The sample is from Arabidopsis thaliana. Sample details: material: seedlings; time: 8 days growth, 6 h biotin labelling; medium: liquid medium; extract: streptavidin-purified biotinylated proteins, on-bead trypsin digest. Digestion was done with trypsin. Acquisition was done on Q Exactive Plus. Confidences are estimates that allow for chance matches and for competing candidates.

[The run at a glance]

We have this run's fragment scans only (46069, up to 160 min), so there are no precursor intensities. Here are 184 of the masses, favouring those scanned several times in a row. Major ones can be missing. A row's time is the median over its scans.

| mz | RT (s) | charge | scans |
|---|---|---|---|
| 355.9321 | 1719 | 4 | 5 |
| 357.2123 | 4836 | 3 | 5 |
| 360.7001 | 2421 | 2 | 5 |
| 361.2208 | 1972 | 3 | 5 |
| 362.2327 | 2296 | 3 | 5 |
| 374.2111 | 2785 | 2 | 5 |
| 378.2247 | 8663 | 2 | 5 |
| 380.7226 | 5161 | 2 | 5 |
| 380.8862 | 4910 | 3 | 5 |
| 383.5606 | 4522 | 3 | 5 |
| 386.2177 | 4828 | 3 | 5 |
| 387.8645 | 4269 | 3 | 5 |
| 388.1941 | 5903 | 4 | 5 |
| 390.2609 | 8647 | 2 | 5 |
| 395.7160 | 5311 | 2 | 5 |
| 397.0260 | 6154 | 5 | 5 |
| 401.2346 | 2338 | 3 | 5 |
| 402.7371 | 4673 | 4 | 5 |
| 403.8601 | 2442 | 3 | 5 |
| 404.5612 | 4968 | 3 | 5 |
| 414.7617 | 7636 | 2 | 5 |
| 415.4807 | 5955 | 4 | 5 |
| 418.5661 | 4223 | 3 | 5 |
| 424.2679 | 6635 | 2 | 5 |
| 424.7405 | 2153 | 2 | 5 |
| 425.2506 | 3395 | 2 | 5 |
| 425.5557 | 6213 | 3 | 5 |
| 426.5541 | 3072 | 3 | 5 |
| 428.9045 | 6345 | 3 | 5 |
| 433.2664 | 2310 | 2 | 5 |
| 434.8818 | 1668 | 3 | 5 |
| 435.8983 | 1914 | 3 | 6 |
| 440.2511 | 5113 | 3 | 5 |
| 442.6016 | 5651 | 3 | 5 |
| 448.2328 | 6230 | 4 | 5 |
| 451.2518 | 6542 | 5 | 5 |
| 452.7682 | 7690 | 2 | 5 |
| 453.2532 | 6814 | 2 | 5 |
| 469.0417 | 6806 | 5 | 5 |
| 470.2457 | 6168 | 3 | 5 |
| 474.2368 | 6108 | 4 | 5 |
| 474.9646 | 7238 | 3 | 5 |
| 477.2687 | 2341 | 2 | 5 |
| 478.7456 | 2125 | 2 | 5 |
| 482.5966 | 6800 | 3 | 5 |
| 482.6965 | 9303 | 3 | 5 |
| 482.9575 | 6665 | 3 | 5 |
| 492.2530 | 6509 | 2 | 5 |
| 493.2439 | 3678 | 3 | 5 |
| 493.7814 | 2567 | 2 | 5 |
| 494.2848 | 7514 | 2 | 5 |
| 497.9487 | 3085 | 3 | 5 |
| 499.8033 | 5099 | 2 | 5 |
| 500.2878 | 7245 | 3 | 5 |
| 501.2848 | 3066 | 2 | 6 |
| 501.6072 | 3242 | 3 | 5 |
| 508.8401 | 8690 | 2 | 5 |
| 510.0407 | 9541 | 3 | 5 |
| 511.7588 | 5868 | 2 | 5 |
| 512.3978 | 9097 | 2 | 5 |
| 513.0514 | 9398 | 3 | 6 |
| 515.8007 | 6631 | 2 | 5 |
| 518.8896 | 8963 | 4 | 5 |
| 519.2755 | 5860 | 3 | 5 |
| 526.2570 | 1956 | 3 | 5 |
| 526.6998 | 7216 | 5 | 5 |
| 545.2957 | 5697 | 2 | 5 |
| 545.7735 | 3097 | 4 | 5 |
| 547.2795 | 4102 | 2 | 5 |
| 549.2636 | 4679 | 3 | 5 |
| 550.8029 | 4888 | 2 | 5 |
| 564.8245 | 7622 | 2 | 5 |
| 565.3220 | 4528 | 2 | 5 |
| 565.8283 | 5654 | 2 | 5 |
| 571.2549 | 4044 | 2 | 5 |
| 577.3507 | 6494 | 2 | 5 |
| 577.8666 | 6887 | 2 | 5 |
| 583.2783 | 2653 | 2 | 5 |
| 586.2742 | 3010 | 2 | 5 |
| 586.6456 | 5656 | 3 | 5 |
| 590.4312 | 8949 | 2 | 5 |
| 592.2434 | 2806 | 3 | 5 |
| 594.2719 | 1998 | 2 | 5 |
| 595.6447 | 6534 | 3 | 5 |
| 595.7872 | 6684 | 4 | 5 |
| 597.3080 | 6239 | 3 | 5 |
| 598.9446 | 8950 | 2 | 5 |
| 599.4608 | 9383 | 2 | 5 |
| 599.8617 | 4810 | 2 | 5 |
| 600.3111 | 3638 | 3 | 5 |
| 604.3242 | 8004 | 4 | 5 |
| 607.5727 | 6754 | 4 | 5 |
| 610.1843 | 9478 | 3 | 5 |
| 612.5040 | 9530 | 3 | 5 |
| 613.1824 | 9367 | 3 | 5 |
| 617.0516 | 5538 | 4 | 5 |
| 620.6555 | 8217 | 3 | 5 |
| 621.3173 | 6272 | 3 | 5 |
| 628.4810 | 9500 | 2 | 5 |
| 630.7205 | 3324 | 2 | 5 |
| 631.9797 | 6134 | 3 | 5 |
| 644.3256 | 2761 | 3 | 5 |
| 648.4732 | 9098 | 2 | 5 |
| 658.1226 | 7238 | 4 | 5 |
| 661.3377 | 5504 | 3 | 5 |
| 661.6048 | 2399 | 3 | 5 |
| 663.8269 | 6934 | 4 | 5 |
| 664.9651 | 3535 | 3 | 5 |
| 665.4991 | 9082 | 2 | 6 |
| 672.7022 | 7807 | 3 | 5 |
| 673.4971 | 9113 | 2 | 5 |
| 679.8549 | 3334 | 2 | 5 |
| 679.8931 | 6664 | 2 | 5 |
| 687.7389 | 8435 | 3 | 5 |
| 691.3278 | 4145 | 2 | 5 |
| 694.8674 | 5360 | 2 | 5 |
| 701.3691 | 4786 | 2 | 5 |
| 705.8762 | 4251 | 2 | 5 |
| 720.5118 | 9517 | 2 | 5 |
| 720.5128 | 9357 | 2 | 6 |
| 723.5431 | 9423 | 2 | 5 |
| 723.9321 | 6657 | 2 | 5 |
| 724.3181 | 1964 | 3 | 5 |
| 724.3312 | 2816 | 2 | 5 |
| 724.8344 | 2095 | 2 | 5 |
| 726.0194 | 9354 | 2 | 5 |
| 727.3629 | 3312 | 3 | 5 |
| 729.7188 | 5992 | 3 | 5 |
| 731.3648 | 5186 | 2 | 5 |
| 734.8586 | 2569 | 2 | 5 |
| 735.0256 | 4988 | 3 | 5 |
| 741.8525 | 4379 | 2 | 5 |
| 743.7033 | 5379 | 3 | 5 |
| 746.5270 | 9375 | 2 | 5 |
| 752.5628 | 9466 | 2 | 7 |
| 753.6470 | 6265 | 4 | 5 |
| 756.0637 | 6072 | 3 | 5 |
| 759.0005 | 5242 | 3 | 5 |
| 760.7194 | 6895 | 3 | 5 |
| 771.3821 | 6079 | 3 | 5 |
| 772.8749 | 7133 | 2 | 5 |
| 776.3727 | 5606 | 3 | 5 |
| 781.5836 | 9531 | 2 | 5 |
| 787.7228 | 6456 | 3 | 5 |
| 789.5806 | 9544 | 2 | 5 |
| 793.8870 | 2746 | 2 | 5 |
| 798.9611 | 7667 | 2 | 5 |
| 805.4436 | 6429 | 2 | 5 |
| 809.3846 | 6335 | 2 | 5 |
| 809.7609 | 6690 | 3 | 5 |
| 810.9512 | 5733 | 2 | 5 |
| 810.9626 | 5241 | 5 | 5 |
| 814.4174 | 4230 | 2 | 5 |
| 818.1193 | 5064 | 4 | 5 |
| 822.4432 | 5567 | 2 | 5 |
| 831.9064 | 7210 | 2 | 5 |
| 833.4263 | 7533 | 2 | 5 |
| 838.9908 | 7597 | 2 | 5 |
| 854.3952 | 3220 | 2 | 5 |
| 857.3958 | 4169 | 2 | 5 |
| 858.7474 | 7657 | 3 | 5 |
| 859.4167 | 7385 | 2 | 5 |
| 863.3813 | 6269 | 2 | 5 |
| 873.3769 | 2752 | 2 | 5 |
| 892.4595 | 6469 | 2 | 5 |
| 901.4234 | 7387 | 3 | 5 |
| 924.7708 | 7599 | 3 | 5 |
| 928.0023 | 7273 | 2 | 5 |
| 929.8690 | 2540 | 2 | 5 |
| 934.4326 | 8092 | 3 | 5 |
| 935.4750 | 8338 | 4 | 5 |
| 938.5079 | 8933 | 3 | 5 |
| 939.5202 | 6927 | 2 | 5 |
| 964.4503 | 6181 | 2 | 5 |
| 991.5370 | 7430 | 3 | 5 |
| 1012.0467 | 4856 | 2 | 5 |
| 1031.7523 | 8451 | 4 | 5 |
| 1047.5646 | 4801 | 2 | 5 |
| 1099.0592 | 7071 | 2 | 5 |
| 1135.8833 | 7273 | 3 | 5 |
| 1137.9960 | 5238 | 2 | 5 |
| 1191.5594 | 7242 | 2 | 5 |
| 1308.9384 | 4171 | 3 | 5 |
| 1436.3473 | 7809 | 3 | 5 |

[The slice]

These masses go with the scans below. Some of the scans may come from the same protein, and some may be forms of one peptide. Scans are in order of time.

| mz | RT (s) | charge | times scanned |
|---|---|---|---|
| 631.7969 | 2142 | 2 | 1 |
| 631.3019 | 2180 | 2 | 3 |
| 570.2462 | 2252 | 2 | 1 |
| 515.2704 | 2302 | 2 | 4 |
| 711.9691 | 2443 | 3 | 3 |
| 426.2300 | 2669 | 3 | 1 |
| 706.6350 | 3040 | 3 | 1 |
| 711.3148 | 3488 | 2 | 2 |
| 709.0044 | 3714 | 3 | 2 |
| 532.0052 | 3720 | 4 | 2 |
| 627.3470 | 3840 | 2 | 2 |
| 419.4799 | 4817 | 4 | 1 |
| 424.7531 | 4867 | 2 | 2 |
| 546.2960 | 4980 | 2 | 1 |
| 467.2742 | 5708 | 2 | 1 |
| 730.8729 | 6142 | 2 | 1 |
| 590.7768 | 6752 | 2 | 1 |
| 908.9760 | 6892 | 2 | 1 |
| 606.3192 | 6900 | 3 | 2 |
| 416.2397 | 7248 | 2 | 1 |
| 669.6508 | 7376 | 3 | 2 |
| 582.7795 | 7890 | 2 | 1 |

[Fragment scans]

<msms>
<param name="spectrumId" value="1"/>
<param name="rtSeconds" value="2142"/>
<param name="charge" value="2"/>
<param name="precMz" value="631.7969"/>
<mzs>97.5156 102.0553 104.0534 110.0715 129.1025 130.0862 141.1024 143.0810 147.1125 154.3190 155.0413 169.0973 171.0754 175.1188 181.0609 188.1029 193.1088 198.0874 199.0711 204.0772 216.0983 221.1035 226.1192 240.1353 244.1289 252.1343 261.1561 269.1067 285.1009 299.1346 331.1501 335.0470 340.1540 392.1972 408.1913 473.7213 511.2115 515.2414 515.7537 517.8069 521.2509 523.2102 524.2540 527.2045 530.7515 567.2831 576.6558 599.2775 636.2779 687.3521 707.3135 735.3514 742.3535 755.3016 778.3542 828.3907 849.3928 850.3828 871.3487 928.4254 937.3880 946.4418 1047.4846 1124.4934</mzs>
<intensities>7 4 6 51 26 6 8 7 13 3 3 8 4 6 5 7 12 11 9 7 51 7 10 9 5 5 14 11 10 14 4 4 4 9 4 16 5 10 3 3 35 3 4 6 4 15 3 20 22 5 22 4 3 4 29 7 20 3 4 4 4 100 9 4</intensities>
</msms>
Assignments: y1 +R 175.12 | y4 +NMT 521.25 | y5 +N(deam) 636.28 | y6 +A 707.31 | y7 +A 778.35 | y8 +A 849.39 | y9 +P 946.44 | y9++ 473.72 | y10 +T 1047.48 | y10++ 524.25 | b2 +NT 216.10 | y9-H2O 928.43 | y10-H2O++ 515.24 | b2-H2O 198.09 | b2-NH3 199.07 | b3-H2O 299.13 | a2 188.10 | internal-PA-CO 141.10 | internal-AA 143.08 | internal-PA 169.10 | internal-PAA 240.14 | imm. M 104.05
Candidate sequences: {"NTTPAAAN(deam)NMTR": "85%", "anything else": "15%"}
From: non-specific serine/threonine protein kinase (C24_LOCUS9561, A0A5S9X3M0)

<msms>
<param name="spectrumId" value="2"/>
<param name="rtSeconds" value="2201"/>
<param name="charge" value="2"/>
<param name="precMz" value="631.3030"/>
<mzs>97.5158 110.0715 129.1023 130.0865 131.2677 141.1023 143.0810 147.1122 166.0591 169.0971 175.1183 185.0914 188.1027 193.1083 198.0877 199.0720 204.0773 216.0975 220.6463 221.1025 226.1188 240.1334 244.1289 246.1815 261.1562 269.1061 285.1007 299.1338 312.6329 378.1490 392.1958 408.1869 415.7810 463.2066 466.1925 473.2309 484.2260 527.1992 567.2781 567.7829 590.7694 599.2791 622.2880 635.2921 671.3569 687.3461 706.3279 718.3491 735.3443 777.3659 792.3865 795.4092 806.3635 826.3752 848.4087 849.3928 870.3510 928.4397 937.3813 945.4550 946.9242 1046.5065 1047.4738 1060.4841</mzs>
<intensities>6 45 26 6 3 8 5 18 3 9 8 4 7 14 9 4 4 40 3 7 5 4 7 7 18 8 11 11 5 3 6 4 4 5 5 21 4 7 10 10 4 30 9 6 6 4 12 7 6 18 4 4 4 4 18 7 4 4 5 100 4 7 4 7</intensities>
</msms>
Compared with scan 1, the neutral mass is about 0.99 Da lighter. Shared peaks include that scan's b2 and y1. Shifted by that mass: scan 1's y5 to 635.29, y6 to 706.33, y7 to 777.37, y8 to 848.41, y9 to 945.46.
Assignments: y1 +R 175.12 | y5 635.29 | y6 +A 706.33 | y7 +A 777.37 | y8 +A 848.41 | y9 +P 945.46 | y9++ 473.23 | y10 +T 1046.51 | b2 +NT 216.10 | b2-H2O 198.09 | b2-NH3 199.07 | b3-H2O 299.13 | a2 188.10 | internal-PA-CO 141.10 | internal-AA 143.08 | internal-PA 169.10 | internal-PAA 240.13
Candidate sequences: {"NTTPAAANNMTR": "99%"}
From: non-specific serine/threonine protein kinase (C24_LOCUS9561, A0A5S9X3M0)

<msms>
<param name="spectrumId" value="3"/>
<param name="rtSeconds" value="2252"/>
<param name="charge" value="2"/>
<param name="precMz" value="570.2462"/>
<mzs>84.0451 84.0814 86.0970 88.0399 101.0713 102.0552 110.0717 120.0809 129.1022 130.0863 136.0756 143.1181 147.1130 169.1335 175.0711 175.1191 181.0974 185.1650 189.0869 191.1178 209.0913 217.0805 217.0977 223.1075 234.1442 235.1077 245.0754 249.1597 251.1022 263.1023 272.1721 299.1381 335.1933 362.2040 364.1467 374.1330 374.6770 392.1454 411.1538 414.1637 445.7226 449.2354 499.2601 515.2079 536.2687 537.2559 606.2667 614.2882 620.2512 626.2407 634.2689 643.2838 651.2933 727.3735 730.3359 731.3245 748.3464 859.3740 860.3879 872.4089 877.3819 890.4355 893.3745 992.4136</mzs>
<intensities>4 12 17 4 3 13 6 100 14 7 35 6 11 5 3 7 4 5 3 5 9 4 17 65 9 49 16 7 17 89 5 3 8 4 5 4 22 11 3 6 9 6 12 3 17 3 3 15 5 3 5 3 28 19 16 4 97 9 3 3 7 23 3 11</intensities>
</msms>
Assignments: y1 +K 147.11 | y2 +S 234.14 | y3 +T 335.19 | y4 +N 449.24 | y5 +S 536.27 | y6 +N(deam) 651.29 | y7 +P 748.35 | y7++ 374.68 | y8 +E 877.38 | y9 +D 992.41 | b2 +FD 263.10 | b3 +E 392.15 | y1-H2O 129.10 | y1-NH3 130.09 | y6-NH3 634.27 | y7-H2O 730.34 | y7-NH3 731.32 | y8-H2O 859.37 | b3-H2O 374.13 | a2 235.11 | a3 364.15 | internal-TS 189.09 | internal-DE-CO 217.08 | internal-DE 245.08 | internal-PN(deam)SN 414.16 | internal-PN(deam)SNT 515.21 | imm. E-H2O 84.05 | imm. K-NH3 84.08 | imm. D 88.04 | imm. E 102.06 | imm. F 120.08
Candidate sequences: {"FDEPN(deam)SNTSK": "95%"}
From: non-specific serine/threonine protein kinase (C24_LOCUS9561, A0A5S9X3M0)

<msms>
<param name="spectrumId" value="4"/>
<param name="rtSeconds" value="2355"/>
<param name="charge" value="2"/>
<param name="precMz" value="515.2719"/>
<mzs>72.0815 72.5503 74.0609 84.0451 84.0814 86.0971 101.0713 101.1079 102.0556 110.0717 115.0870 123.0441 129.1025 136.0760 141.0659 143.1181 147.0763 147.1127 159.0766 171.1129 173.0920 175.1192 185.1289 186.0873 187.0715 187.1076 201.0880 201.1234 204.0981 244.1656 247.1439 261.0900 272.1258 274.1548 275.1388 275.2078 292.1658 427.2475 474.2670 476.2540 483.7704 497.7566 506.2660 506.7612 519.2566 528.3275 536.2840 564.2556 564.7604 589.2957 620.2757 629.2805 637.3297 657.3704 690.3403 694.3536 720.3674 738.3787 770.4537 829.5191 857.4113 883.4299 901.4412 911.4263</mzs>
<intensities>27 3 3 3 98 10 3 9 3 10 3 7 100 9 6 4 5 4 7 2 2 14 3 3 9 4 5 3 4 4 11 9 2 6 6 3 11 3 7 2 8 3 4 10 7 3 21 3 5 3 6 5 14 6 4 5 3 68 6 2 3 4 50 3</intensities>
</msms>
Assignments: y1 +R 175.12 | y4 +PTY 536.28 | y5 +T 637.33 | y6 +T 738.38 | y7 +Y 901.44 | b2 +KY 292.17 | y4-NH3 519.26 | y6-H2O 720.37 | y7-H2O 883.43 | b2-H2O 274.15 | b2-NH3 275.14 | b4-H2O 476.25 | a1 101.11 | precursor-H2O++ 506.27 | precursor-NH3++ 506.76 | imm. T 74.06 | imm. K-NH3 84.08 | imm. Y 136.08
Candidate sequences: {"KYTTPTYR": "99%"}
From: non-specific serine/threonine protein kinase (C24_LOCUS9561, A0A5S9X3M0)

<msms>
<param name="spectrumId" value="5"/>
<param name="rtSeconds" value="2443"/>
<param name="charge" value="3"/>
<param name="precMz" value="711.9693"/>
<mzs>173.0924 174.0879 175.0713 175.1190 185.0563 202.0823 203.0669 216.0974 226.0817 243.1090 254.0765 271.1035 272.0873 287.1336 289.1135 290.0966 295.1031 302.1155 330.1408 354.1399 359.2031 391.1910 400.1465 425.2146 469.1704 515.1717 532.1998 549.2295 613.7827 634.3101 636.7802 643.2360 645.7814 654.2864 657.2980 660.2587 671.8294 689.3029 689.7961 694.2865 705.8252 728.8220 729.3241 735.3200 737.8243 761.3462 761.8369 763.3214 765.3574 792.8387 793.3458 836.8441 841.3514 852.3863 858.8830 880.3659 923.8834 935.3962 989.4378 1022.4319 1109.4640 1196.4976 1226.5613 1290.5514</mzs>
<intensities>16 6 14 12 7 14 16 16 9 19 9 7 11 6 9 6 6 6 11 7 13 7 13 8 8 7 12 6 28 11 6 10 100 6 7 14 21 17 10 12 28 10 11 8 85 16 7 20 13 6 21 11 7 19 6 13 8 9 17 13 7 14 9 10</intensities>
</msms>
Assignments: y1 +R 175.12 | y3 +PS 359.20 | y6 +SST 634.31 | y7 +M 765.36 | y8 +S 852.39 | y9 +H 989.44 | y12 +PGM(ox) 1290.55 | y12++ 645.78 | y13++ +S 689.30 | y14++ +P 737.82 | y16++ +NQ 858.88 | b2 +DS 203.07 | b3 +S 290.10 | b5 +QN 532.20 | b6 +Q 660.26 | y12-CH4SO 1226.56 | y12-CH4SO++ 613.78 | y12-H2O++ 636.78 | y13-CH4SO++ 657.30 | y14-CH4SO++ 705.83 | y14-H2O++ 728.82 | y15-H2O++ 792.84 | y15-NH3++ 793.35 | b2-H2O 185.06 | b3-H2O 272.09 | b4-H2O 400.15 | b5-NH3 515.17 | b6-NH3 643.24 | a2 175.07 | internal-SQ 216.10 | internal-QN 243.11 | internal-PGM(ox) 302.12 | internal-SQN 330.14 | y14-H2O++ M+1 729.32
Candidate sequences: {"DSSQNQPSPGM(ox)HSMSSTPSR": "98%"}
From: non-specific serine/threonine protein kinase (C24_LOCUS9561, A0A5S9X3M0)

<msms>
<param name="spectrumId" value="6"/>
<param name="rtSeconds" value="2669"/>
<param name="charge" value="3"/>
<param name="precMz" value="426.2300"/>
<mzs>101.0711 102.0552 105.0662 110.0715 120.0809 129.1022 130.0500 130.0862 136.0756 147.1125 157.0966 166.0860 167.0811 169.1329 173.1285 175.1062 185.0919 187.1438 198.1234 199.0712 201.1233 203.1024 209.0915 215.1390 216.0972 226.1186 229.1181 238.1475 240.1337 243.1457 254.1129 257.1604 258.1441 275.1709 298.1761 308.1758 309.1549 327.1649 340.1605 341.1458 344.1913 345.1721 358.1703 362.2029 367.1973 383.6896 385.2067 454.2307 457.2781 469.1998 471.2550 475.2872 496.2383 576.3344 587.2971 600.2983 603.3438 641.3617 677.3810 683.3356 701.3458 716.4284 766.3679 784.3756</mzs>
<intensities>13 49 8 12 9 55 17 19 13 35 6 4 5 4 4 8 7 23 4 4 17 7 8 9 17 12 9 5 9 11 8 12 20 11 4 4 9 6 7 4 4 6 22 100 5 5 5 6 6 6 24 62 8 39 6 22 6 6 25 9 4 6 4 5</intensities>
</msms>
Assignments: y1 +K 147.11 | y2 +Q 275.17 | y3 +S 362.20 | y4 +I 475.29 | y4++ 238.15 | y5 +T 576.33 | y6 +T 677.38 | b2 +NK 243.15 | b3 +D 358.17 | b4 +L 471.26 | b5 +E 600.30 | b6 +T 701.35 | y1-H2O 129.10 | y1-NH3 130.09 | y2-H2O 257.16 | y2-NH3 258.14 | y3-H2O 344.19 | y3-NH3 345.17 | y4-H2O 457.28 | b2-NH3 226.12 | b3-H2O 340.16 | b3-NH3 341.15 | b4-NH3 454.23 | b6-H2O 683.34 | b7-H2O 784.38 | internal-IS-CO 173.13 | internal-TT-CO 175.11 | internal-TT-H2O 185.09 | internal-TI-CO 187.14 | internal-IS 201.12 | internal-TT 203.10 | internal-TI 215.14 | internal-SQ 216.10 | internal-DL 229.12 | imm. Q 101.07 | imm. E 102.06
Candidate sequences: {"NKDLETTISQK": "99%"}
From: non-specific serine/threonine protein kinase (C24_LOCUS9561, A0A5S9X3M0)

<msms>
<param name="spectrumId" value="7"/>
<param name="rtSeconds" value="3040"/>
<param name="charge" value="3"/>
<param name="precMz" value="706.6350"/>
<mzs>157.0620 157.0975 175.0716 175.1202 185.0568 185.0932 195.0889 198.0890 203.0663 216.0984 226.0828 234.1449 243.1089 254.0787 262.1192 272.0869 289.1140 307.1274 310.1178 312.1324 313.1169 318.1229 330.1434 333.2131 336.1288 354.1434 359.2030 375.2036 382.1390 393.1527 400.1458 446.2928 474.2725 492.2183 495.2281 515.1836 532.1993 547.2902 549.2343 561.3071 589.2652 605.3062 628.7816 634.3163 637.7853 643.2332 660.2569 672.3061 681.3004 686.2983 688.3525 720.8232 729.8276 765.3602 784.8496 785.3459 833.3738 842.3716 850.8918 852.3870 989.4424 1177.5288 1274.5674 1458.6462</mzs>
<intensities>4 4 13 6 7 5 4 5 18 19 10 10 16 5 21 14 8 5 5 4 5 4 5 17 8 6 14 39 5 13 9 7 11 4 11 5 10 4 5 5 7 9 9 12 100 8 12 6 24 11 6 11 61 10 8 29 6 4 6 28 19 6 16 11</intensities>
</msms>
Compared with scan 5, this peptide measures about 16.00 Da lighter. Recurring here: that scan's b5, b6, y1, y3, y6, y7, y8 and y9. Moved by the same mass, divided by the ion's charge: that scan's y12 to 1274.57, y12++ to 637.79, y13++ to 681.30, y14++ to 729.83, y16++ to 850.89.
Assignments: y1 +R 175.12 | y3 +PS 359.20 | y5 +ST 547.29 | y6 +S 634.32 | y7 +M 765.36 | y8 +S 852.39 | y9 +H 989.44 | y9++ 495.23 | y11 +GM 1177.53 | y11++ 589.27 | y12 +P 1274.57 | y12++ 637.79 | y13++ +S 681.30 | y14 +P 1458.65 | y14++ 729.83 | y16++ +NQ 850.89 | b2 +DS 203.07 | b5 +SQN 532.20 | b6 +Q 660.26 | y12-H2O++ 628.78 | y13-H2O++ 672.31 | y14-H2O++ 720.82 | y15-H2O++ 784.85 | y15-NH3++ 785.35 | y16-NH3++ 842.37 | b2-H2O 185.06 | b3-H2O 272.09 | b4-H2O 400.15 | b6-NH3 643.23 | a2 175.07 | internal-PS-CO 157.10 | internal-PS 185.09 | internal-SQ-H2O 198.09 | internal-SQ 216.10 | internal-QN 243.11 | internal-SQN-H2O 312.13 | internal-SQN 330.14
Candidate sequences: {"DSSQNQPSPGMHSMSSTPSR": "99%"}
From: non-specific serine/threonine protein kinase (C24_LOCUS9561, A0A5S9X3M0)

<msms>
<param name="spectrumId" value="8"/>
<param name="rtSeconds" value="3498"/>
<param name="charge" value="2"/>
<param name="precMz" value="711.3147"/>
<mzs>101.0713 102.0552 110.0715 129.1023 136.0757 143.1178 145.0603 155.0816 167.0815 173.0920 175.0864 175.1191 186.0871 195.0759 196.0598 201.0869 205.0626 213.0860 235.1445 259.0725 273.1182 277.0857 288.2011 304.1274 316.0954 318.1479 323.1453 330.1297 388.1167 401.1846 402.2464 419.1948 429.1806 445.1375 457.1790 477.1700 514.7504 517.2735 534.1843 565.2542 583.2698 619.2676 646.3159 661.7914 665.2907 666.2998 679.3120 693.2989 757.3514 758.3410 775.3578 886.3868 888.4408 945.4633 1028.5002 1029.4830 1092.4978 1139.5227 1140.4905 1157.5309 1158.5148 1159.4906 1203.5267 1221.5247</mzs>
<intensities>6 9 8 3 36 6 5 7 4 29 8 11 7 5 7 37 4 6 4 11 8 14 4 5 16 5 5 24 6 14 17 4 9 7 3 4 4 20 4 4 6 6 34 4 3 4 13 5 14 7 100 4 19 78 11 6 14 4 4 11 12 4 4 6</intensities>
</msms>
Assignments: y1 +R 175.12 | y2 +I 288.20 | y3 +N 402.25 | y4 +D 517.27 | y5 +E 646.32 | y6 +E 775.36 | y7 +I 888.44 | y8 +G 945.46 | y9 +M(ox) 1092.50 | b2 +AE 201.09 | b3 +E 330.13 | b4 +M(ox) 477.17 | b5 +G 534.18 | y6-H2O 757.35 | y9-CH4SO 1028.50 | y10-H2O 1203.53 | b6-CH4SO 583.27 | a2 173.09 | precursor-CH4SO++ 679.31 | internal-M(ox)G 205.06 | internal-EM(ox)-H2O 259.07 | internal-EM(ox) 277.09 | internal-M(ox)GI 318.15 | imm. E 102.06
Candidate sequences: {"AEEM(ox)GIEEDNIR": "99%"}
From: non-specific serine/threonine protein kinase (C24_LOCUS9561, A0A5S9X3M0)

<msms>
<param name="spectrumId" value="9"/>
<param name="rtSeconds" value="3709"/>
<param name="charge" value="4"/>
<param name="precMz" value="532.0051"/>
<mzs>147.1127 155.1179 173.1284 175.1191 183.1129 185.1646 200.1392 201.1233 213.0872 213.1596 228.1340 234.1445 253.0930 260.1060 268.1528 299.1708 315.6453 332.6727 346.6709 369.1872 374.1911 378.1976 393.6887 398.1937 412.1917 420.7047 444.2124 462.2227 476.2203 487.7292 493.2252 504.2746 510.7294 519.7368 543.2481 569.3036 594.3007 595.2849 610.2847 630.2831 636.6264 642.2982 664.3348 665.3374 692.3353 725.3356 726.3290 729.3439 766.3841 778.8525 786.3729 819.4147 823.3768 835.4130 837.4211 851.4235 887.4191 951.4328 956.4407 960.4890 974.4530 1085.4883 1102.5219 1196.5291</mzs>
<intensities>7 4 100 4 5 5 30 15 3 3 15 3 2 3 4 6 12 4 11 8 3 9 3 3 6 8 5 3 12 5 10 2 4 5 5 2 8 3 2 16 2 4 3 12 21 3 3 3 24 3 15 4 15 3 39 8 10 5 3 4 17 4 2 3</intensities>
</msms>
Assignments: y1 +K 147.11 | y2 +S 234.14 | y4 +GS 378.20 | y5 +D 493.23 | y6 +H 630.28 | y6++ 315.65 | y8 +GV 786.37 | y8++ 393.69 | y9 +T 887.42 | y9++ 444.21 | y10 +S 974.45 | y10++ 487.73 | y15++ 778.85 | y18+++ +PDR 642.30 | b2 +SL 201.12 | b5 +PDR 569.30 | y10-H2O 956.44 | y11-NH3 1085.49 | y11-NH3++ 543.25 | b2-H2O 183.11 | a2 173.13 | internal-PD 213.09 | internal-HD 253.09 | internal-MQ 260.11 | internal-PDR 369.19 | internal-PDRPPE 692.34
Candidate sequences: {"SLPDRPPEMQSTGVHDGSSK": "99%"}
From: non-specific serine/threonine protein kinase (C24_LOCUS9561, A0A5S9X3M0)

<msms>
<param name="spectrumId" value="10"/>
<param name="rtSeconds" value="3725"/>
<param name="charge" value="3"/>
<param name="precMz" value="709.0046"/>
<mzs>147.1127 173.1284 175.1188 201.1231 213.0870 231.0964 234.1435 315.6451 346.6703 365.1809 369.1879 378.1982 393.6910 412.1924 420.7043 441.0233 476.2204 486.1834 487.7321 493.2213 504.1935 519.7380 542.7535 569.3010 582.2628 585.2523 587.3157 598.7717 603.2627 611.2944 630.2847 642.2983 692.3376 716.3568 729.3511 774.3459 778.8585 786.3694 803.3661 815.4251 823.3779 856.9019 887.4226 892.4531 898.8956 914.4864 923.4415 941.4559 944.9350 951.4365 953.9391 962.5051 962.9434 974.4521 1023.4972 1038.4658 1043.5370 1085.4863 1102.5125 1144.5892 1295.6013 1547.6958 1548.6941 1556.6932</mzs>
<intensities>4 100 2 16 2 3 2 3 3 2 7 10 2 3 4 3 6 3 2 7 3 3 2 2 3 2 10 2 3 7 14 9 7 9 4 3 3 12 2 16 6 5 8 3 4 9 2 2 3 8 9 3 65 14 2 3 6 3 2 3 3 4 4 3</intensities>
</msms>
The same neutral mass as scan 9, in a different charge state and at about the same time. The peaks in common include scan 9's y6++, y8, y8++, y9, y10, y10++, y15++ and y18+++.
Assignments: y1 +K 147.11 | y2 +S 234.14 | y4 +GS 378.20 | y5 +D 493.22 | y6 +H 630.28 | y6++ 315.65 | y7 +V 729.35 | y7++ 365.18 | y8 +G 786.37 | y8++ 393.69 | y9 +T 887.42 | y10 +S 974.45 | y10++ 487.73 | y11 +Q 1102.51 | y15 1556.69 | y15++ 778.86 | y16++ +R 856.90 | y18++ +PD 962.94 | y18+++ 642.30 | b2 +SL 201.12 | b5 +PDR 569.30 | b8 +PPE 892.45 | b9 +M 1023.50 | y11-NH3 1085.49 | y11-H2O++ 542.75 | y18-H2O++ 953.94 | a2 173.13 | internal-PD 213.09 | internal-PDR 369.19 | internal-PDRPPE 692.34
Candidate sequences: {"SLPDRPPEMQSTGVHDGSSK": "99%"}
From: non-specific serine/threonine protein kinase (C24_LOCUS9561, A0A5S9X3M0)

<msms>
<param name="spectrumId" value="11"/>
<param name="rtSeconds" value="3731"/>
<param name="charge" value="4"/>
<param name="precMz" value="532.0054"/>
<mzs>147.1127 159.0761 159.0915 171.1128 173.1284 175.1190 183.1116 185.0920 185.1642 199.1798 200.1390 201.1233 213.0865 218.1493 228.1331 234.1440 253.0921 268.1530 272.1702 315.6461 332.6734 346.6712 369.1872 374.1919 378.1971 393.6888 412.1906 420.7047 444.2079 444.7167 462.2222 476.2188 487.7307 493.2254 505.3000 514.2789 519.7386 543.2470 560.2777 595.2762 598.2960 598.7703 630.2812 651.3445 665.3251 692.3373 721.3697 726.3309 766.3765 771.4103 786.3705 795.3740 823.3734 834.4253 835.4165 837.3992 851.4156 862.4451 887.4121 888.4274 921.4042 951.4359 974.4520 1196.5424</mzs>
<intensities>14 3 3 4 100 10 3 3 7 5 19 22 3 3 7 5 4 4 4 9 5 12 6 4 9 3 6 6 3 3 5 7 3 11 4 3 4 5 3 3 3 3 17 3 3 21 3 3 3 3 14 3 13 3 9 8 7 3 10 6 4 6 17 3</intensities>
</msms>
The same neutral mass as scan 10, in a different charge state and at about the same time. Shared peaks include that scan's y5, y6, y6++, y8, y8++, y9, y10 and y10++.
Assignments: y1 +K 147.11 | y2 +S 234.14 | y4 +GS 378.20 | y5 +D 493.23 | y6 +H 630.28 | y6++ 315.65 | y8 +GV 786.37 | y8++ 393.69 | y9 +T 887.41 | y9++ 444.21 | y10 +S 974.45 | y10++ 487.73 | b2 +SL 201.12 | y11-NH3++ 543.25 | b2-H2O 183.11 | a2 173.13 | internal-TG 159.08 | internal-PD-CO 185.09 | internal-PD 213.09 | internal-HD 253.09 | internal-PDR 369.19 | internal-PDRPPE 692.34
Candidate sequences: {"SLPDRPPEMQSTGVHDGSSK": "90%"}
From: non-specific serine/threonine protein kinase (C24_LOCUS9561, A0A5S9X3M0)

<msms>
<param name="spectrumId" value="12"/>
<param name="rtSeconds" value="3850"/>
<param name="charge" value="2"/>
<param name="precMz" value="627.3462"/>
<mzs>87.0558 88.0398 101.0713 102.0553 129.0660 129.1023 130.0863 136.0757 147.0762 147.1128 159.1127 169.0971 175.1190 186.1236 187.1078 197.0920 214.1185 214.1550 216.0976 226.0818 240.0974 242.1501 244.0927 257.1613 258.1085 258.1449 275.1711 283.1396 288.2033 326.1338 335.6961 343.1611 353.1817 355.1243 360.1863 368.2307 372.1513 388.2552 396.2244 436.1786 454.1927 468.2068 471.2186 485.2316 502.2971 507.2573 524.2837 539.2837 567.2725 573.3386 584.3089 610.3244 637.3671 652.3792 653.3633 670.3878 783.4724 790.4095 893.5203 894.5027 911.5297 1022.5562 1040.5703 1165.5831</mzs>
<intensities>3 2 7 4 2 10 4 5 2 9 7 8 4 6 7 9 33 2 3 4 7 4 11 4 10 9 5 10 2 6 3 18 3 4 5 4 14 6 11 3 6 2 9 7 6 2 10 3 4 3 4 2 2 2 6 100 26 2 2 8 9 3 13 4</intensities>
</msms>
Assignments: y1 +K 147.11 | y2 +Q 275.17 | y3 +L 388.26 | y4 +N 502.30 | y5 +A 573.34 | y6 +P 670.39 | y6++ 335.70 | y7 +L 783.47 | y8 +Q 911.53 | y9 +E 1040.57 | b2 +VN 214.12 | b3 +E 343.16 | b4 +Q 471.22 | b5 +L 584.31 | y1-H2O 129.10 | y1-NH3 130.09 | y2-H2O 257.16 | y2-NH3 258.14 | y6-NH3 653.36 | y8-NH3 894.50 | y9-H2O 1022.56 | b2-NH3 197.09 | b3-NH3 326.13 | b4-NH3 454.19 | b5-NH3 567.27 | a2 186.12 | internal-PA 169.10 | internal-QL-CO 214.16 | internal-NE-CO 216.10 | internal-NE-H2O 226.08 | internal-EQ-H2O 240.10 | internal-QL 242.15 | internal-NE 244.09 | internal-EQ 258.11 | internal-PAN 283.14 | internal-NEQ 372.15 | internal-LPAN 396.22 | internal-NEQL 485.23 | internal-PANLQ 524.28 | imm. N 87.06 | imm. Q 101.07 | imm. E 102.06
Candidate sequences: {"VNEQLPANLQK": "99%"}
From: non-specific serine/threonine protein kinase (C24_LOCUS9561, A0A5S9X3M0)

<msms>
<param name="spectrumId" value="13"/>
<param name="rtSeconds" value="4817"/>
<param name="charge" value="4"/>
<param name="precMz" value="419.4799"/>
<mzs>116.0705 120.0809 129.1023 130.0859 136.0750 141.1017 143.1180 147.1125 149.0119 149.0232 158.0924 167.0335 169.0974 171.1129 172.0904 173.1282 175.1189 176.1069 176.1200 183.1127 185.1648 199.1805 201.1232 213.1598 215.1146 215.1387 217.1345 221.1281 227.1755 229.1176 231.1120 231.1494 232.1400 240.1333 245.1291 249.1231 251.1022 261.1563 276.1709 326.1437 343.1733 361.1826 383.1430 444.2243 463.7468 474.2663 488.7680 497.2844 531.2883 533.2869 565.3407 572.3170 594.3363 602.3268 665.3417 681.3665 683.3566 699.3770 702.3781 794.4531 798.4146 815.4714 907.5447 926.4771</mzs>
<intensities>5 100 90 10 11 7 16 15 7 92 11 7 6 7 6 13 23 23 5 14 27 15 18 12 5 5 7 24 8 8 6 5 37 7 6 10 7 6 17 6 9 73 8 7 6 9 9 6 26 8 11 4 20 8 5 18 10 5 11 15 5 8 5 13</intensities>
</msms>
Assignments: y1 +R 175.12 | y2 +G 232.14 | y3 +E 361.18 | y4 +L 474.27 | y5 +G 531.29 | y6 +A 602.33 | y7 +P 699.38 | b2 +FK 276.17 | b8++ 488.77 | y1-NH3 158.09 | y2-NH3 215.11 | y3-H2O 343.17 | y3-H2O++ 172.09 | y7-H2O 681.37 | internal-PFAQ 444.22 | internal-PFAQK 572.32 | imm. F 120.08 | y1 M+1 176.12
Candidate sequences: {"FKPFAQKEPAGLEGR": "99%"}
From: non-specific serine/threonine protein kinase (C24_LOCUS9561, A0A5S9X3M0)

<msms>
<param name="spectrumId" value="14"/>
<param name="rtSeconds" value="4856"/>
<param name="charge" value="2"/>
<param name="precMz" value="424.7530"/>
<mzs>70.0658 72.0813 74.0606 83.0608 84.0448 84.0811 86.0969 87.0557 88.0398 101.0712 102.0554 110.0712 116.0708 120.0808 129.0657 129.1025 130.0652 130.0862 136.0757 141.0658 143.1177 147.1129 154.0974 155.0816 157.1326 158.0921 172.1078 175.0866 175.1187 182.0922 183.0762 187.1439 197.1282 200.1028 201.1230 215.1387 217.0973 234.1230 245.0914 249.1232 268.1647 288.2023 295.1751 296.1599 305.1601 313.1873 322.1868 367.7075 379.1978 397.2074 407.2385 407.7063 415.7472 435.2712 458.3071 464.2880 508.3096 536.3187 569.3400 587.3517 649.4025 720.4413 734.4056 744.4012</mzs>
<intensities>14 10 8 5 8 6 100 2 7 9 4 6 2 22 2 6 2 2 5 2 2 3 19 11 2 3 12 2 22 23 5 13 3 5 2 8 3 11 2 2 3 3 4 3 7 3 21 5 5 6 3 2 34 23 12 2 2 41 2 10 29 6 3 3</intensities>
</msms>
Assignments: y1 +R 175.12 | y2 +F 322.19 | y3 +I 435.27 | y4 +T 536.32 | y5 +L 649.40 | y6 +A 720.44 | b2 +QA 200.10 | b3 +L 313.19 | y1-NH3 158.09 | y2-NH3 305.16 | b2-H2O 182.09 | b2-NH3 183.08 | b3-H2O 295.18 | b3-NH3 296.16 | b4-NH3 397.21 | a1 101.07 | a2 172.11 | precursor-H2O++ 415.75 | internal-LT-CO 187.14 | internal-LT-H2O 197.13 | internal-LT 215.14 | imm. T 74.06 | imm. Q-NH3 84.04 | imm. L/I 86.10 | imm. F 120.08
Candidate sequences: {"QALTIFR": "99%"}
From: non-specific serine/threonine protein kinase (C24_LOCUS9561, A0A5S9X3M0)

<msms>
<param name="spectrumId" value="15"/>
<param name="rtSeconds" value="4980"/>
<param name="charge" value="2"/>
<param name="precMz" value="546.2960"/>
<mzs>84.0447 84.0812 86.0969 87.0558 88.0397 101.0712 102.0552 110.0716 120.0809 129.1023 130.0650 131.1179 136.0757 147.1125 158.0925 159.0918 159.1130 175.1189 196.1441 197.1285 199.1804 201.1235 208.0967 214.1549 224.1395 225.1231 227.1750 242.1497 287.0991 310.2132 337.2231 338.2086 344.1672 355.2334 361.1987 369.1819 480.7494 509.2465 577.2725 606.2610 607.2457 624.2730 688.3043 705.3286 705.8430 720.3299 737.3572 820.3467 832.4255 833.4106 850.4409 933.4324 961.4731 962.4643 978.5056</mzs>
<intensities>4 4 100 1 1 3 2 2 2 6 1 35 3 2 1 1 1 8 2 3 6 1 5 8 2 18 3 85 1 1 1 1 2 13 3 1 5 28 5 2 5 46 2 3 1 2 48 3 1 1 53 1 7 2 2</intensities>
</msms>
Assignments: y1 +R 175.12 | y4 +GNY 509.25 | y5 +N(deam) 624.27 | y6 +L 737.36 | y6++ 369.18 | y7 +I 850.44 | y8 +Q 978.51 | b2 +LQ 242.15 | b3 +I 355.23 | y1-NH3 158.09 | y5-NH3 607.25 | y6-NH3 720.33 | y7-NH3 833.41 | y8-NH3 961.47 | b2-H2O 224.14 | b2-NH3 225.12 | b3-H2O 337.22 | b3-NH3 338.21 | a2 214.15 | internal-IL-CO 199.18 | internal-IL 227.18 | internal-N(deam)GN 287.10 | imm. Q-NH3 84.04 | imm. L/I 86.10 | imm. N 87.06 | imm. Q 101.07 | imm. Y 136.08
Candidate sequences: {"LQILN(deam)GNYR": "99%"}
From: non-specific serine/threonine protein kinase (C24_LOCUS9561, A0A5S9X3M0)

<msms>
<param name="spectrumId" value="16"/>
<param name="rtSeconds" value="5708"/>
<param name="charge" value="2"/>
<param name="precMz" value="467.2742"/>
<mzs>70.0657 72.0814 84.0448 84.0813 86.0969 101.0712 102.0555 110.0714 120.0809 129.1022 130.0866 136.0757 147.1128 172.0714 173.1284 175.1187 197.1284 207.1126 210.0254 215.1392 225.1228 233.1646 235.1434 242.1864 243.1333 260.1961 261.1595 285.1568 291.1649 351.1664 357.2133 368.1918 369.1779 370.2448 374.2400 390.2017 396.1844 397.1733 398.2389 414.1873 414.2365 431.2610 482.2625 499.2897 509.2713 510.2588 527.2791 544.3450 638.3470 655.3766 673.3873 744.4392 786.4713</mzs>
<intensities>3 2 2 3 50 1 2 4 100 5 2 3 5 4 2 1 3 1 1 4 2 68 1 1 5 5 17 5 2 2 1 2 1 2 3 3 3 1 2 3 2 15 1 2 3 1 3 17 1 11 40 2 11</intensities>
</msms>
Assignments: y1 +K 147.11 | y2 +L 260.20 | y3 +N 374.24 | y4 +G 431.26 | y5 +I 544.35 | y6 +E 673.39 | y7 +L 786.47 | b2 +FL 261.16 | b3 +E 390.20 | y1-H2O 129.10 | y1-NH3 130.09 | y2-H2O 242.19 | y3-NH3 357.21 | y4-NH3 414.24 | y6-H2O 655.38 | a2 233.16 | internal-GN 172.07 | internal-LE-CO 215.14 | internal-LE-H2O 225.12 | internal-LE 243.13 | internal-IGN 285.16 | internal-IGNL 398.24 | imm. E-H2O 84.04 | imm. K-NH3 84.08 | imm. L/I 86.10 | imm. E 102.06 | imm. F 120.08
Candidate sequences: {"FLEIGNLK": "99%"}
From: non-specific serine/threonine protein kinase (C24_LOCUS9561, A0A5S9X3M0)

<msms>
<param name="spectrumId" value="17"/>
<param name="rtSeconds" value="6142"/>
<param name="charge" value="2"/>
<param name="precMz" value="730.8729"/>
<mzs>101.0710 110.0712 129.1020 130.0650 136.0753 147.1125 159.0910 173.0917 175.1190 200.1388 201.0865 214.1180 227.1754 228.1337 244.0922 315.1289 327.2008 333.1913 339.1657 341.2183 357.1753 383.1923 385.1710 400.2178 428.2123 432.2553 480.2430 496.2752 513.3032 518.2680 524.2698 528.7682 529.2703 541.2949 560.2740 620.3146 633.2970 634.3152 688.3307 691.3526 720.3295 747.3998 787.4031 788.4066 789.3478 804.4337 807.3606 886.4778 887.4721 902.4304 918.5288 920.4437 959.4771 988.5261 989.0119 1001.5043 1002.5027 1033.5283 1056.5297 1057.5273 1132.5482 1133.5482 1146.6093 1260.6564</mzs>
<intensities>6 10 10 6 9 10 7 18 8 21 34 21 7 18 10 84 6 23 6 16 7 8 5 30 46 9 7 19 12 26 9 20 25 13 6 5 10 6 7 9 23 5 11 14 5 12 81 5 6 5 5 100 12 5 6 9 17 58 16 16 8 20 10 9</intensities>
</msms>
Assignments: y1 +K 147.11 | y2 +W 333.19 | y4 +GQ 518.27 | y5 +D 633.30 | y6 +S 720.33 | y7 +S 807.36 | y8 +L 920.44 | y9 +L 1033.53 | y10 +L 1146.61 | y11 +N 1260.66 | b2 +AE 201.09 | b3 +N 315.13 | b4 +L 428.21 | b5 +L 541.29 | y1-H2O 129.10 | y7-H2O 789.35 | y8-H2O 902.43 | b5-NH3 524.27 | a2 173.09 | a4 400.22 | a5 513.30 | internal-NL-CO 200.14 | internal-LL 227.18 | internal-NL 228.13 | internal-EN 244.09 | internal-ENL-H2O 339.17 | internal-NLL 341.22 | internal-ENL 357.18 | imm. Q 101.07 | imm. W 159.09
Candidate sequences: {"AENLLLSSDGQWK": "99%"}
From: non-specific serine/threonine protein kinase (C24_LOCUS9561, A0A5S9X3M0)
Looks chimeric with: GGVIMDVVNAEQAR (2+), giving y1 175.12 | b3 214.12 | b4 327.20 | y6 688.33 | y7 787.40 | y9 1001.50

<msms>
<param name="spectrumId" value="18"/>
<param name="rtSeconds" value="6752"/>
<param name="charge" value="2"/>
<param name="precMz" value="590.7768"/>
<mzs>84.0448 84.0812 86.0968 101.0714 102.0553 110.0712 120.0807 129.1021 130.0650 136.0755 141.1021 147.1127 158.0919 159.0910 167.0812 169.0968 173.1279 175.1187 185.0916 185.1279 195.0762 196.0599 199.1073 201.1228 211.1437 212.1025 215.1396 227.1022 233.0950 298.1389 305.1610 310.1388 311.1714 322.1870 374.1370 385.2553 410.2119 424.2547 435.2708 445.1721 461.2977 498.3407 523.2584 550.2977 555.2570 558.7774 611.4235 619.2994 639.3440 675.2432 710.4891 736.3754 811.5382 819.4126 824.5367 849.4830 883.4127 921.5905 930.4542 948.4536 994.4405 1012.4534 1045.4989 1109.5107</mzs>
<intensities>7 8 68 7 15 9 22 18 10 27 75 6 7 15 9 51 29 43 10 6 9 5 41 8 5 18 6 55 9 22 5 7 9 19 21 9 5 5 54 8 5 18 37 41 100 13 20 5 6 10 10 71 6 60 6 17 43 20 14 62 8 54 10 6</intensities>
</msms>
Assignments: y1 +R 175.12 | y2 +F 322.19 | y3 +L 435.27 | y4 +D 550.30 | y5 +W 736.38 | y6 +M(ox) 883.41 | y7 +E 1012.45 | y8 +P 1109.51 | y8++ 555.26 | b2 +AP 169.10 | b3 +E 298.14 | b4 +M(ox) 445.17 | y1-NH3 158.09 | y2-NH3 305.16 | y6-CH4SO 819.41 | y7-CH4SO 948.45 | y7-H2O 994.44 | y8-CH4SO++ 523.26 | a2 141.10 | precursor-CH4SO++ 558.78 | internal-PE-CO 199.11 | internal-PE 227.10 | internal-PEM(ox) 374.14 | internal-PEM(ox)WD 675.24 | imm. E-H2O 84.04 | imm. L/I 86.10 | imm. E 102.06 | imm. F 120.08 | imm. W 159.09
Candidate sequences: {"APEM(ox)WDLFR": "99%"}
From: non-specific serine/threonine protein kinase (C24_LOCUS9561, A0A5S9X3M0)

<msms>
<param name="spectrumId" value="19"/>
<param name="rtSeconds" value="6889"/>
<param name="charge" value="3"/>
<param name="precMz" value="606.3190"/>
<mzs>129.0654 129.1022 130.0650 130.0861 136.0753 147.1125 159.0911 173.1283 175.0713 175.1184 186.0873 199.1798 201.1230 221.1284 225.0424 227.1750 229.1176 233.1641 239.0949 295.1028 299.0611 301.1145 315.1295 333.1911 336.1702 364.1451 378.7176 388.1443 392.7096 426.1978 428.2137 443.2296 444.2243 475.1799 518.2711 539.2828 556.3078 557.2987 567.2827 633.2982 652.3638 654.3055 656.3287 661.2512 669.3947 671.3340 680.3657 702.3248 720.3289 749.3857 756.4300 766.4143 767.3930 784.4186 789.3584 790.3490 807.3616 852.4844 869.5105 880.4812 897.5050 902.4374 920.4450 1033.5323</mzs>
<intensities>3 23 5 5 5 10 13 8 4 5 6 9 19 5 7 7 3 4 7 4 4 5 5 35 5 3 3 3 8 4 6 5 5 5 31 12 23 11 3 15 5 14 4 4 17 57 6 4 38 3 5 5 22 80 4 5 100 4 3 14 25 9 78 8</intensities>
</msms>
Against scan 17, this peptide measures about 356.20 Da heavier. Shared peaks include scan 17's y1, y2, y4, y5, y6, y7, y8 and y9. Moved by the same mass: that scan's b3 to 671.33 (b6 here), b4 to 784.42 (b7 here), b5 to 897.51 (b8 here).
Assignments: y1 +K 147.11 | y2 +W 333.19 | y4 +GQ 518.27 | y5 +D 633.30 | y6 +S 720.33 | y7 +S 807.36 | y8 +L 920.45 | y9 +L 1033.53 | b2 +DL 229.12 | b6 671.33 | b6++ 336.17 | b7 +L 784.42 | b7++ 392.71 | b8 +L 897.51 | y1-H2O 129.10 | y1-NH3 130.09 | y3-NH3 444.22 | y6-H2O 702.32 | y7-H2O 789.36 | y8-H2O 902.44 | b5-H2O 539.28 | b6-NH3 654.31 | b7-H2O 766.41 | b7-NH3 767.39 | b8-NH3 880.48 | a2 201.12 | a8 869.51 | internal-SS 175.07 | internal-GQ 186.09 | internal-LL-CO 199.18 | internal-LL 227.18 | internal-DGQ 301.11 | internal-AEN 315.13 | internal-SDGQ 388.14 | internal-AENL 428.21 | imm. W 159.09
Candidate sequences: {"DLKAENLLLSSDGQWK": "99%"}
From: non-specific serine/threonine protein kinase (C24_LOCUS9561, A0A5S9X3M0)

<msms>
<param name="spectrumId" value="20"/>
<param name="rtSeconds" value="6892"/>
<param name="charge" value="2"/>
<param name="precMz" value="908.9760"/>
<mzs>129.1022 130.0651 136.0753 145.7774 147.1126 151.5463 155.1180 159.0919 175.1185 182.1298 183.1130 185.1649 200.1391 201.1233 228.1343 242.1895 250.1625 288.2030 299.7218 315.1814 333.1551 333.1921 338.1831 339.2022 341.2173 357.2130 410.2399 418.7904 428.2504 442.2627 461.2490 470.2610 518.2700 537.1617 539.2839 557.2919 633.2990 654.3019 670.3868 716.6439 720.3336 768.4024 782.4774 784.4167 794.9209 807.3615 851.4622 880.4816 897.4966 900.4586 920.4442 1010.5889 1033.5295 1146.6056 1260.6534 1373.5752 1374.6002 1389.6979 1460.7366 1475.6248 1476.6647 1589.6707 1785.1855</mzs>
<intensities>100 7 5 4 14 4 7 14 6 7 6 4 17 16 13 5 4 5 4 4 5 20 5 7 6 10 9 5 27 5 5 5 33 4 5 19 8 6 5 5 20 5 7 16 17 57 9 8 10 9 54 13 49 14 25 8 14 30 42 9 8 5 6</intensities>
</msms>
Same neutral mass as scan 19, at another charge and at about the same time. The peaks in common include that scan's y1, y2, y4, y5, y6, y7, y8 and y9.
Assignments: y1 +K 147.11 | y2 +W 333.19 | y3 +Q 461.25 | y4 +G 518.27 | y5 +D 633.30 | y6 +S 720.33 | y7 +S 807.36 | y8 +L 920.44 | y9 +L 1033.53 | y10 +L 1146.61 | y11 +N 1260.65 | y12 +E 1389.70 | y13 +A 1460.74 | y14++ +K 794.92 | y15++ +L 851.46 | b3 +DLK 357.21 | b4 +A 428.25 | b5 +E 557.29 | b7 +NL 784.42 | b8 +L 897.50 | b9 +L 1010.59 | y1-H2O 129.10 | y2-H2O 315.18 | b3-H2O 339.20 | b4-H2O 410.24 | b5-H2O 539.28 | b6-NH3 654.30 | b8-NH3 880.48 | a2 201.12 | precursor-NH3++ 900.46 | internal-KA 200.14 | internal-NL 228.13 | internal-NLL 341.22 | internal-LKAE 442.26 | internal-ENLL 470.26 | imm. W 159.09
Candidate sequences: {"DLKAENLLLSSDGQWK": "99%"}
From: non-specific serine/threonine protein kinase (C24_LOCUS9561, A0A5S9X3M0)

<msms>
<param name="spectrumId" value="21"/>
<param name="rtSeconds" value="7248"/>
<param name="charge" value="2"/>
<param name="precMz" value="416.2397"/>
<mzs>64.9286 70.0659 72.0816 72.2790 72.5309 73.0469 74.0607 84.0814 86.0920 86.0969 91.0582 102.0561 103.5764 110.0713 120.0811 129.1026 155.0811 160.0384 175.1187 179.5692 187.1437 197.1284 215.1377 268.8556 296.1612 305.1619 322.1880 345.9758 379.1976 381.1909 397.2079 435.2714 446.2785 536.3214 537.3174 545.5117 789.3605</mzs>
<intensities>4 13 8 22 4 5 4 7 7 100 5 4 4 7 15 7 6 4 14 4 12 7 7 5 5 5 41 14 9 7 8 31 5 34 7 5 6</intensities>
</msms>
Relative to scan 14, this peptide measures about 17.03 Da lighter. The peaks in common include that scan's y1, y2, y3 and y4. Moved by the same mass: scan 14's b3 to 296.16.
Assignments: y1 +R 175.12 | y2 +F 322.19 | y3 +I 435.27 | y4 +T 536.32 | b3 +(pyro)-QAL 296.16 | b4 +T 397.21 | y2-NH3 305.16 | b4-H2O 379.20 | a2 155.08 | internal-LT-CO 187.14 | internal-LT-H2O 197.13 | internal-LT 215.14 | imm. T 74.06 | imm. L/I 86.10 | imm. F 120.08
Candidate sequences: {"(pyro)-QALTIFR": "98%"}
From: non-specific serine/threonine protein kinase (C24_LOCUS9561, A0A5S9X3M0)

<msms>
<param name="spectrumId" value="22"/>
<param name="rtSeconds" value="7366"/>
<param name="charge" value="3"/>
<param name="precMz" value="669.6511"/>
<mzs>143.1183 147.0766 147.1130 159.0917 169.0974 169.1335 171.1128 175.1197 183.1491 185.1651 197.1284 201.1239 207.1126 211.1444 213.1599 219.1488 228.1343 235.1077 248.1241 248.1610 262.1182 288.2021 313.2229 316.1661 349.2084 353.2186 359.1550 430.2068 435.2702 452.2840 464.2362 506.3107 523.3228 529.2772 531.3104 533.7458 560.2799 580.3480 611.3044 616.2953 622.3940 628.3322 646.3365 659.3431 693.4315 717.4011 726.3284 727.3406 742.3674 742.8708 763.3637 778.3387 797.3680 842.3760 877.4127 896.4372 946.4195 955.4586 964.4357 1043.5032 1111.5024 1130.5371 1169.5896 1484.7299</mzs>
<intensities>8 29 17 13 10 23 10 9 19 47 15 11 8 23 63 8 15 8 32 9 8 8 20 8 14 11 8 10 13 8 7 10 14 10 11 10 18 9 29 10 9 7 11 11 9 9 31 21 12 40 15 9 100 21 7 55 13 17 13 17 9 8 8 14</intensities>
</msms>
Assignments: y1 +K 147.11 | y2 +T 248.16 | y3 +T 349.21 | y4 +D 464.24 | y5 +F 611.30 | y6 +D 726.33 | y7 +A 797.37 | y8 +V 896.44 | y9 +F 1043.50 | y10 +S 1130.54 | b6 616.30 | b7 +F 763.36 | b8 +N 877.41 | b9 +S 964.44 | b10 +F 1111.50 | b2-H2O 169.10 | b9-H2O 946.42 | internal-KDD 359.16
Candidate sequences: {"VSKDDAFNSFVADFDTTK": "99%"}
From: non-specific serine/threonine protein kinase (C24_LOCUS9561, A0A5S9X3M0)

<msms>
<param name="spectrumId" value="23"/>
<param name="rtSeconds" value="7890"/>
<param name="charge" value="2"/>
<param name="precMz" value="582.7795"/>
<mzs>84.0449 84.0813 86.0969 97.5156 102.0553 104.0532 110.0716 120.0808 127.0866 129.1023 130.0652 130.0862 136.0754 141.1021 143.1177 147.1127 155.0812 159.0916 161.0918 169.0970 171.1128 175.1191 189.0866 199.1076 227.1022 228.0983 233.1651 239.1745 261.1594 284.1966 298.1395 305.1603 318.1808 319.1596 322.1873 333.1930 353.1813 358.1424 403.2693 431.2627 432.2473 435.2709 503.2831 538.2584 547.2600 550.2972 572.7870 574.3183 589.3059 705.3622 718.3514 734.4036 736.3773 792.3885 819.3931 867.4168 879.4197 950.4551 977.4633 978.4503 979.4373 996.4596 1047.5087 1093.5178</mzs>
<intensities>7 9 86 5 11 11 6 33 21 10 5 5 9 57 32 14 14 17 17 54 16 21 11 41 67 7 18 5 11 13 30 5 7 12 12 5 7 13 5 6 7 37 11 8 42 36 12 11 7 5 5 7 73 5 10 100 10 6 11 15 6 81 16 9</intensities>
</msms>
Compared with scan 18, the neutral mass is about 15.99 Da lighter. The peaks in common include that scan's b2, b3, y1, y2, y3, y4 and y5. Shifted by that mass, divided by the ion's charge: scan 18's y6 to 867.42, y7 to 996.46, y8 to 1093.52, y8++ to 547.26.
Assignments: y1 +R 175.12 | y2 +F 322.19 | y3 +L 435.27 | y4 +D 550.30 | y5 +W 736.38 | y6 +M 867.42 | y7 +E 996.46 | y8 +P 1093.52 | y8++ 547.26 | b2 +AP 169.10 | b3 +E 298.14 | y2-NH3 305.16 | y7-H2O 978.45 | y7-NH3 979.44 | y8-H2O++ 538.26 | a2 141.10 | internal-PE-CO 199.11 | internal-PE 227.10 | internal-LF-CO 233.17 | internal-LF 261.16 | internal-PEM 358.14 | imm. E-H2O 84.04 | imm. L/I 86.10 | imm. E 102.06 | imm. M 104.05 | imm. F 120.08 | imm. W 159.09
Candidate sequences: {"APEMWDLFR": "99%"}
From: non-specific serine/threonine protein kinase (C24_LOCUS9561, A0A5S9X3M0)
Looks chimeric with: GIIFLGPPASSMAALGDK (3+), giving y1 147.11 | b2 171.11 | b3 284.20 | y3 319.16 | b4 431.26 | y4 432.25 | y5 503.28 | y6 574.32 | y7 705.36 | y8 792.39 | y9 879.42 | y10 950.46 | y11 1047.51

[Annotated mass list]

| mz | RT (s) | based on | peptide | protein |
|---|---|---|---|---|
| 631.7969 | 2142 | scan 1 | NTTPAAAN(deam)NMTR | non-specific serine/threonine protein kinase (A0A5S9X3M0) |
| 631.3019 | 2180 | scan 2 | NTTPAAANNMTR | non-specific serine/threonine protein kinase (A0A5S9X3M0) |
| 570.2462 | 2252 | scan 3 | FDEPN(deam)SNTSK | non-specific serine/threonine protein kinase (A0A5S9X3M0) |
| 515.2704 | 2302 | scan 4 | KYTTPTYR | non-specific serine/threonine protein kinase (A0A5S9X3M0) |
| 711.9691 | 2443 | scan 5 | DSSQNQPSPGM(ox)HSMSSTPSR | non-specific serine/threonine protein kinase (A0A5S9X3M0) |
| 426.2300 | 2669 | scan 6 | NKDLETTISQK | non-specific serine/threonine protein kinase (A0A5S9X3M0) |
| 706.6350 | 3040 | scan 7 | DSSQNQPSPGMHSMSSTPSR | non-specific serine/threonine protein kinase (A0A5S9X3M0) |
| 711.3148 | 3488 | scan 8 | AEEM(ox)GIEEDNIR | non-specific serine/threonine protein kinase (A0A5S9X3M0) |
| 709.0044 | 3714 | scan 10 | SLPDRPPEMQSTGVHDGSSK | non-specific serine/threonine protein kinase (A0A5S9X3M0) |
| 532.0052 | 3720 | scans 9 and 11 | SLPDRPPEMQSTGVHDGSSK | non-specific serine/threonine protein kinase (A0A5S9X3M0) |
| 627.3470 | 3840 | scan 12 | VNEQLPANLQK | non-specific serine/threonine protein kinase (A0A5S9X3M0) |
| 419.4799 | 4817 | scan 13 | FKPFAQKEPAGLEGR | non-specific serine/threonine protein kinase (A0A5S9X3M0) |
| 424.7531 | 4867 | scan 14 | QALTIFR | non-specific serine/threonine protein kinase (A0A5S9X3M0) |
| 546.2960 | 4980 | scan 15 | LQILN(deam)GNYR | non-specific serine/threonine protein kinase (A0A5S9X3M0) |
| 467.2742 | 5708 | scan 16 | FLEIGNLK | non-specific serine/threonine protein kinase (A0A5S9X3M0) |
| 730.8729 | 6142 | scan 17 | AENLLLSSDGQWK | non-specific serine/threonine protein kinase (A0A5S9X3M0) |
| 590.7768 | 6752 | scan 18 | APEM(ox)WDLFR | non-specific serine/threonine protein kinase (A0A5S9X3M0) |
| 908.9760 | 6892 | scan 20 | DLKAENLLLSSDGQWK | non-specific serine/threonine protein kinase (A0A5S9X3M0) |
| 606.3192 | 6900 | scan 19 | DLKAENLLLSSDGQWK | non-specific serine/threonine protein kinase (A0A5S9X3M0) |
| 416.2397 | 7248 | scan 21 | (pyro)-QALTIFR | non-specific serine/threonine protein kinase (A0A5S9X3M0) |
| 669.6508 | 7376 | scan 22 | VSKDDAFNSFVADFDTTK | non-specific serine/threonine protein kinase (A0A5S9X3M0) |
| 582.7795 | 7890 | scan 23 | APEMWDLFR | non-specific serine/threonine protein kinase (A0A5S9X3M0) |

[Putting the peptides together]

- Scans 1, 2, 3, 4, 5, 6, 7, 8, 9, 10, 11, 12, 13, 14, 15, 16, 17, 18, 19, 20, 21, 22 and 23: 16 peptides of non-specific serine/threonine protein kinase (C24_LOCUS9561, A0A5S9X3M0). These scans cover residues 17-39, 144-150, 170-185, 202-230, 263-271, 307-337, 390-399, 426-466 and 537-556 of its 683 residues.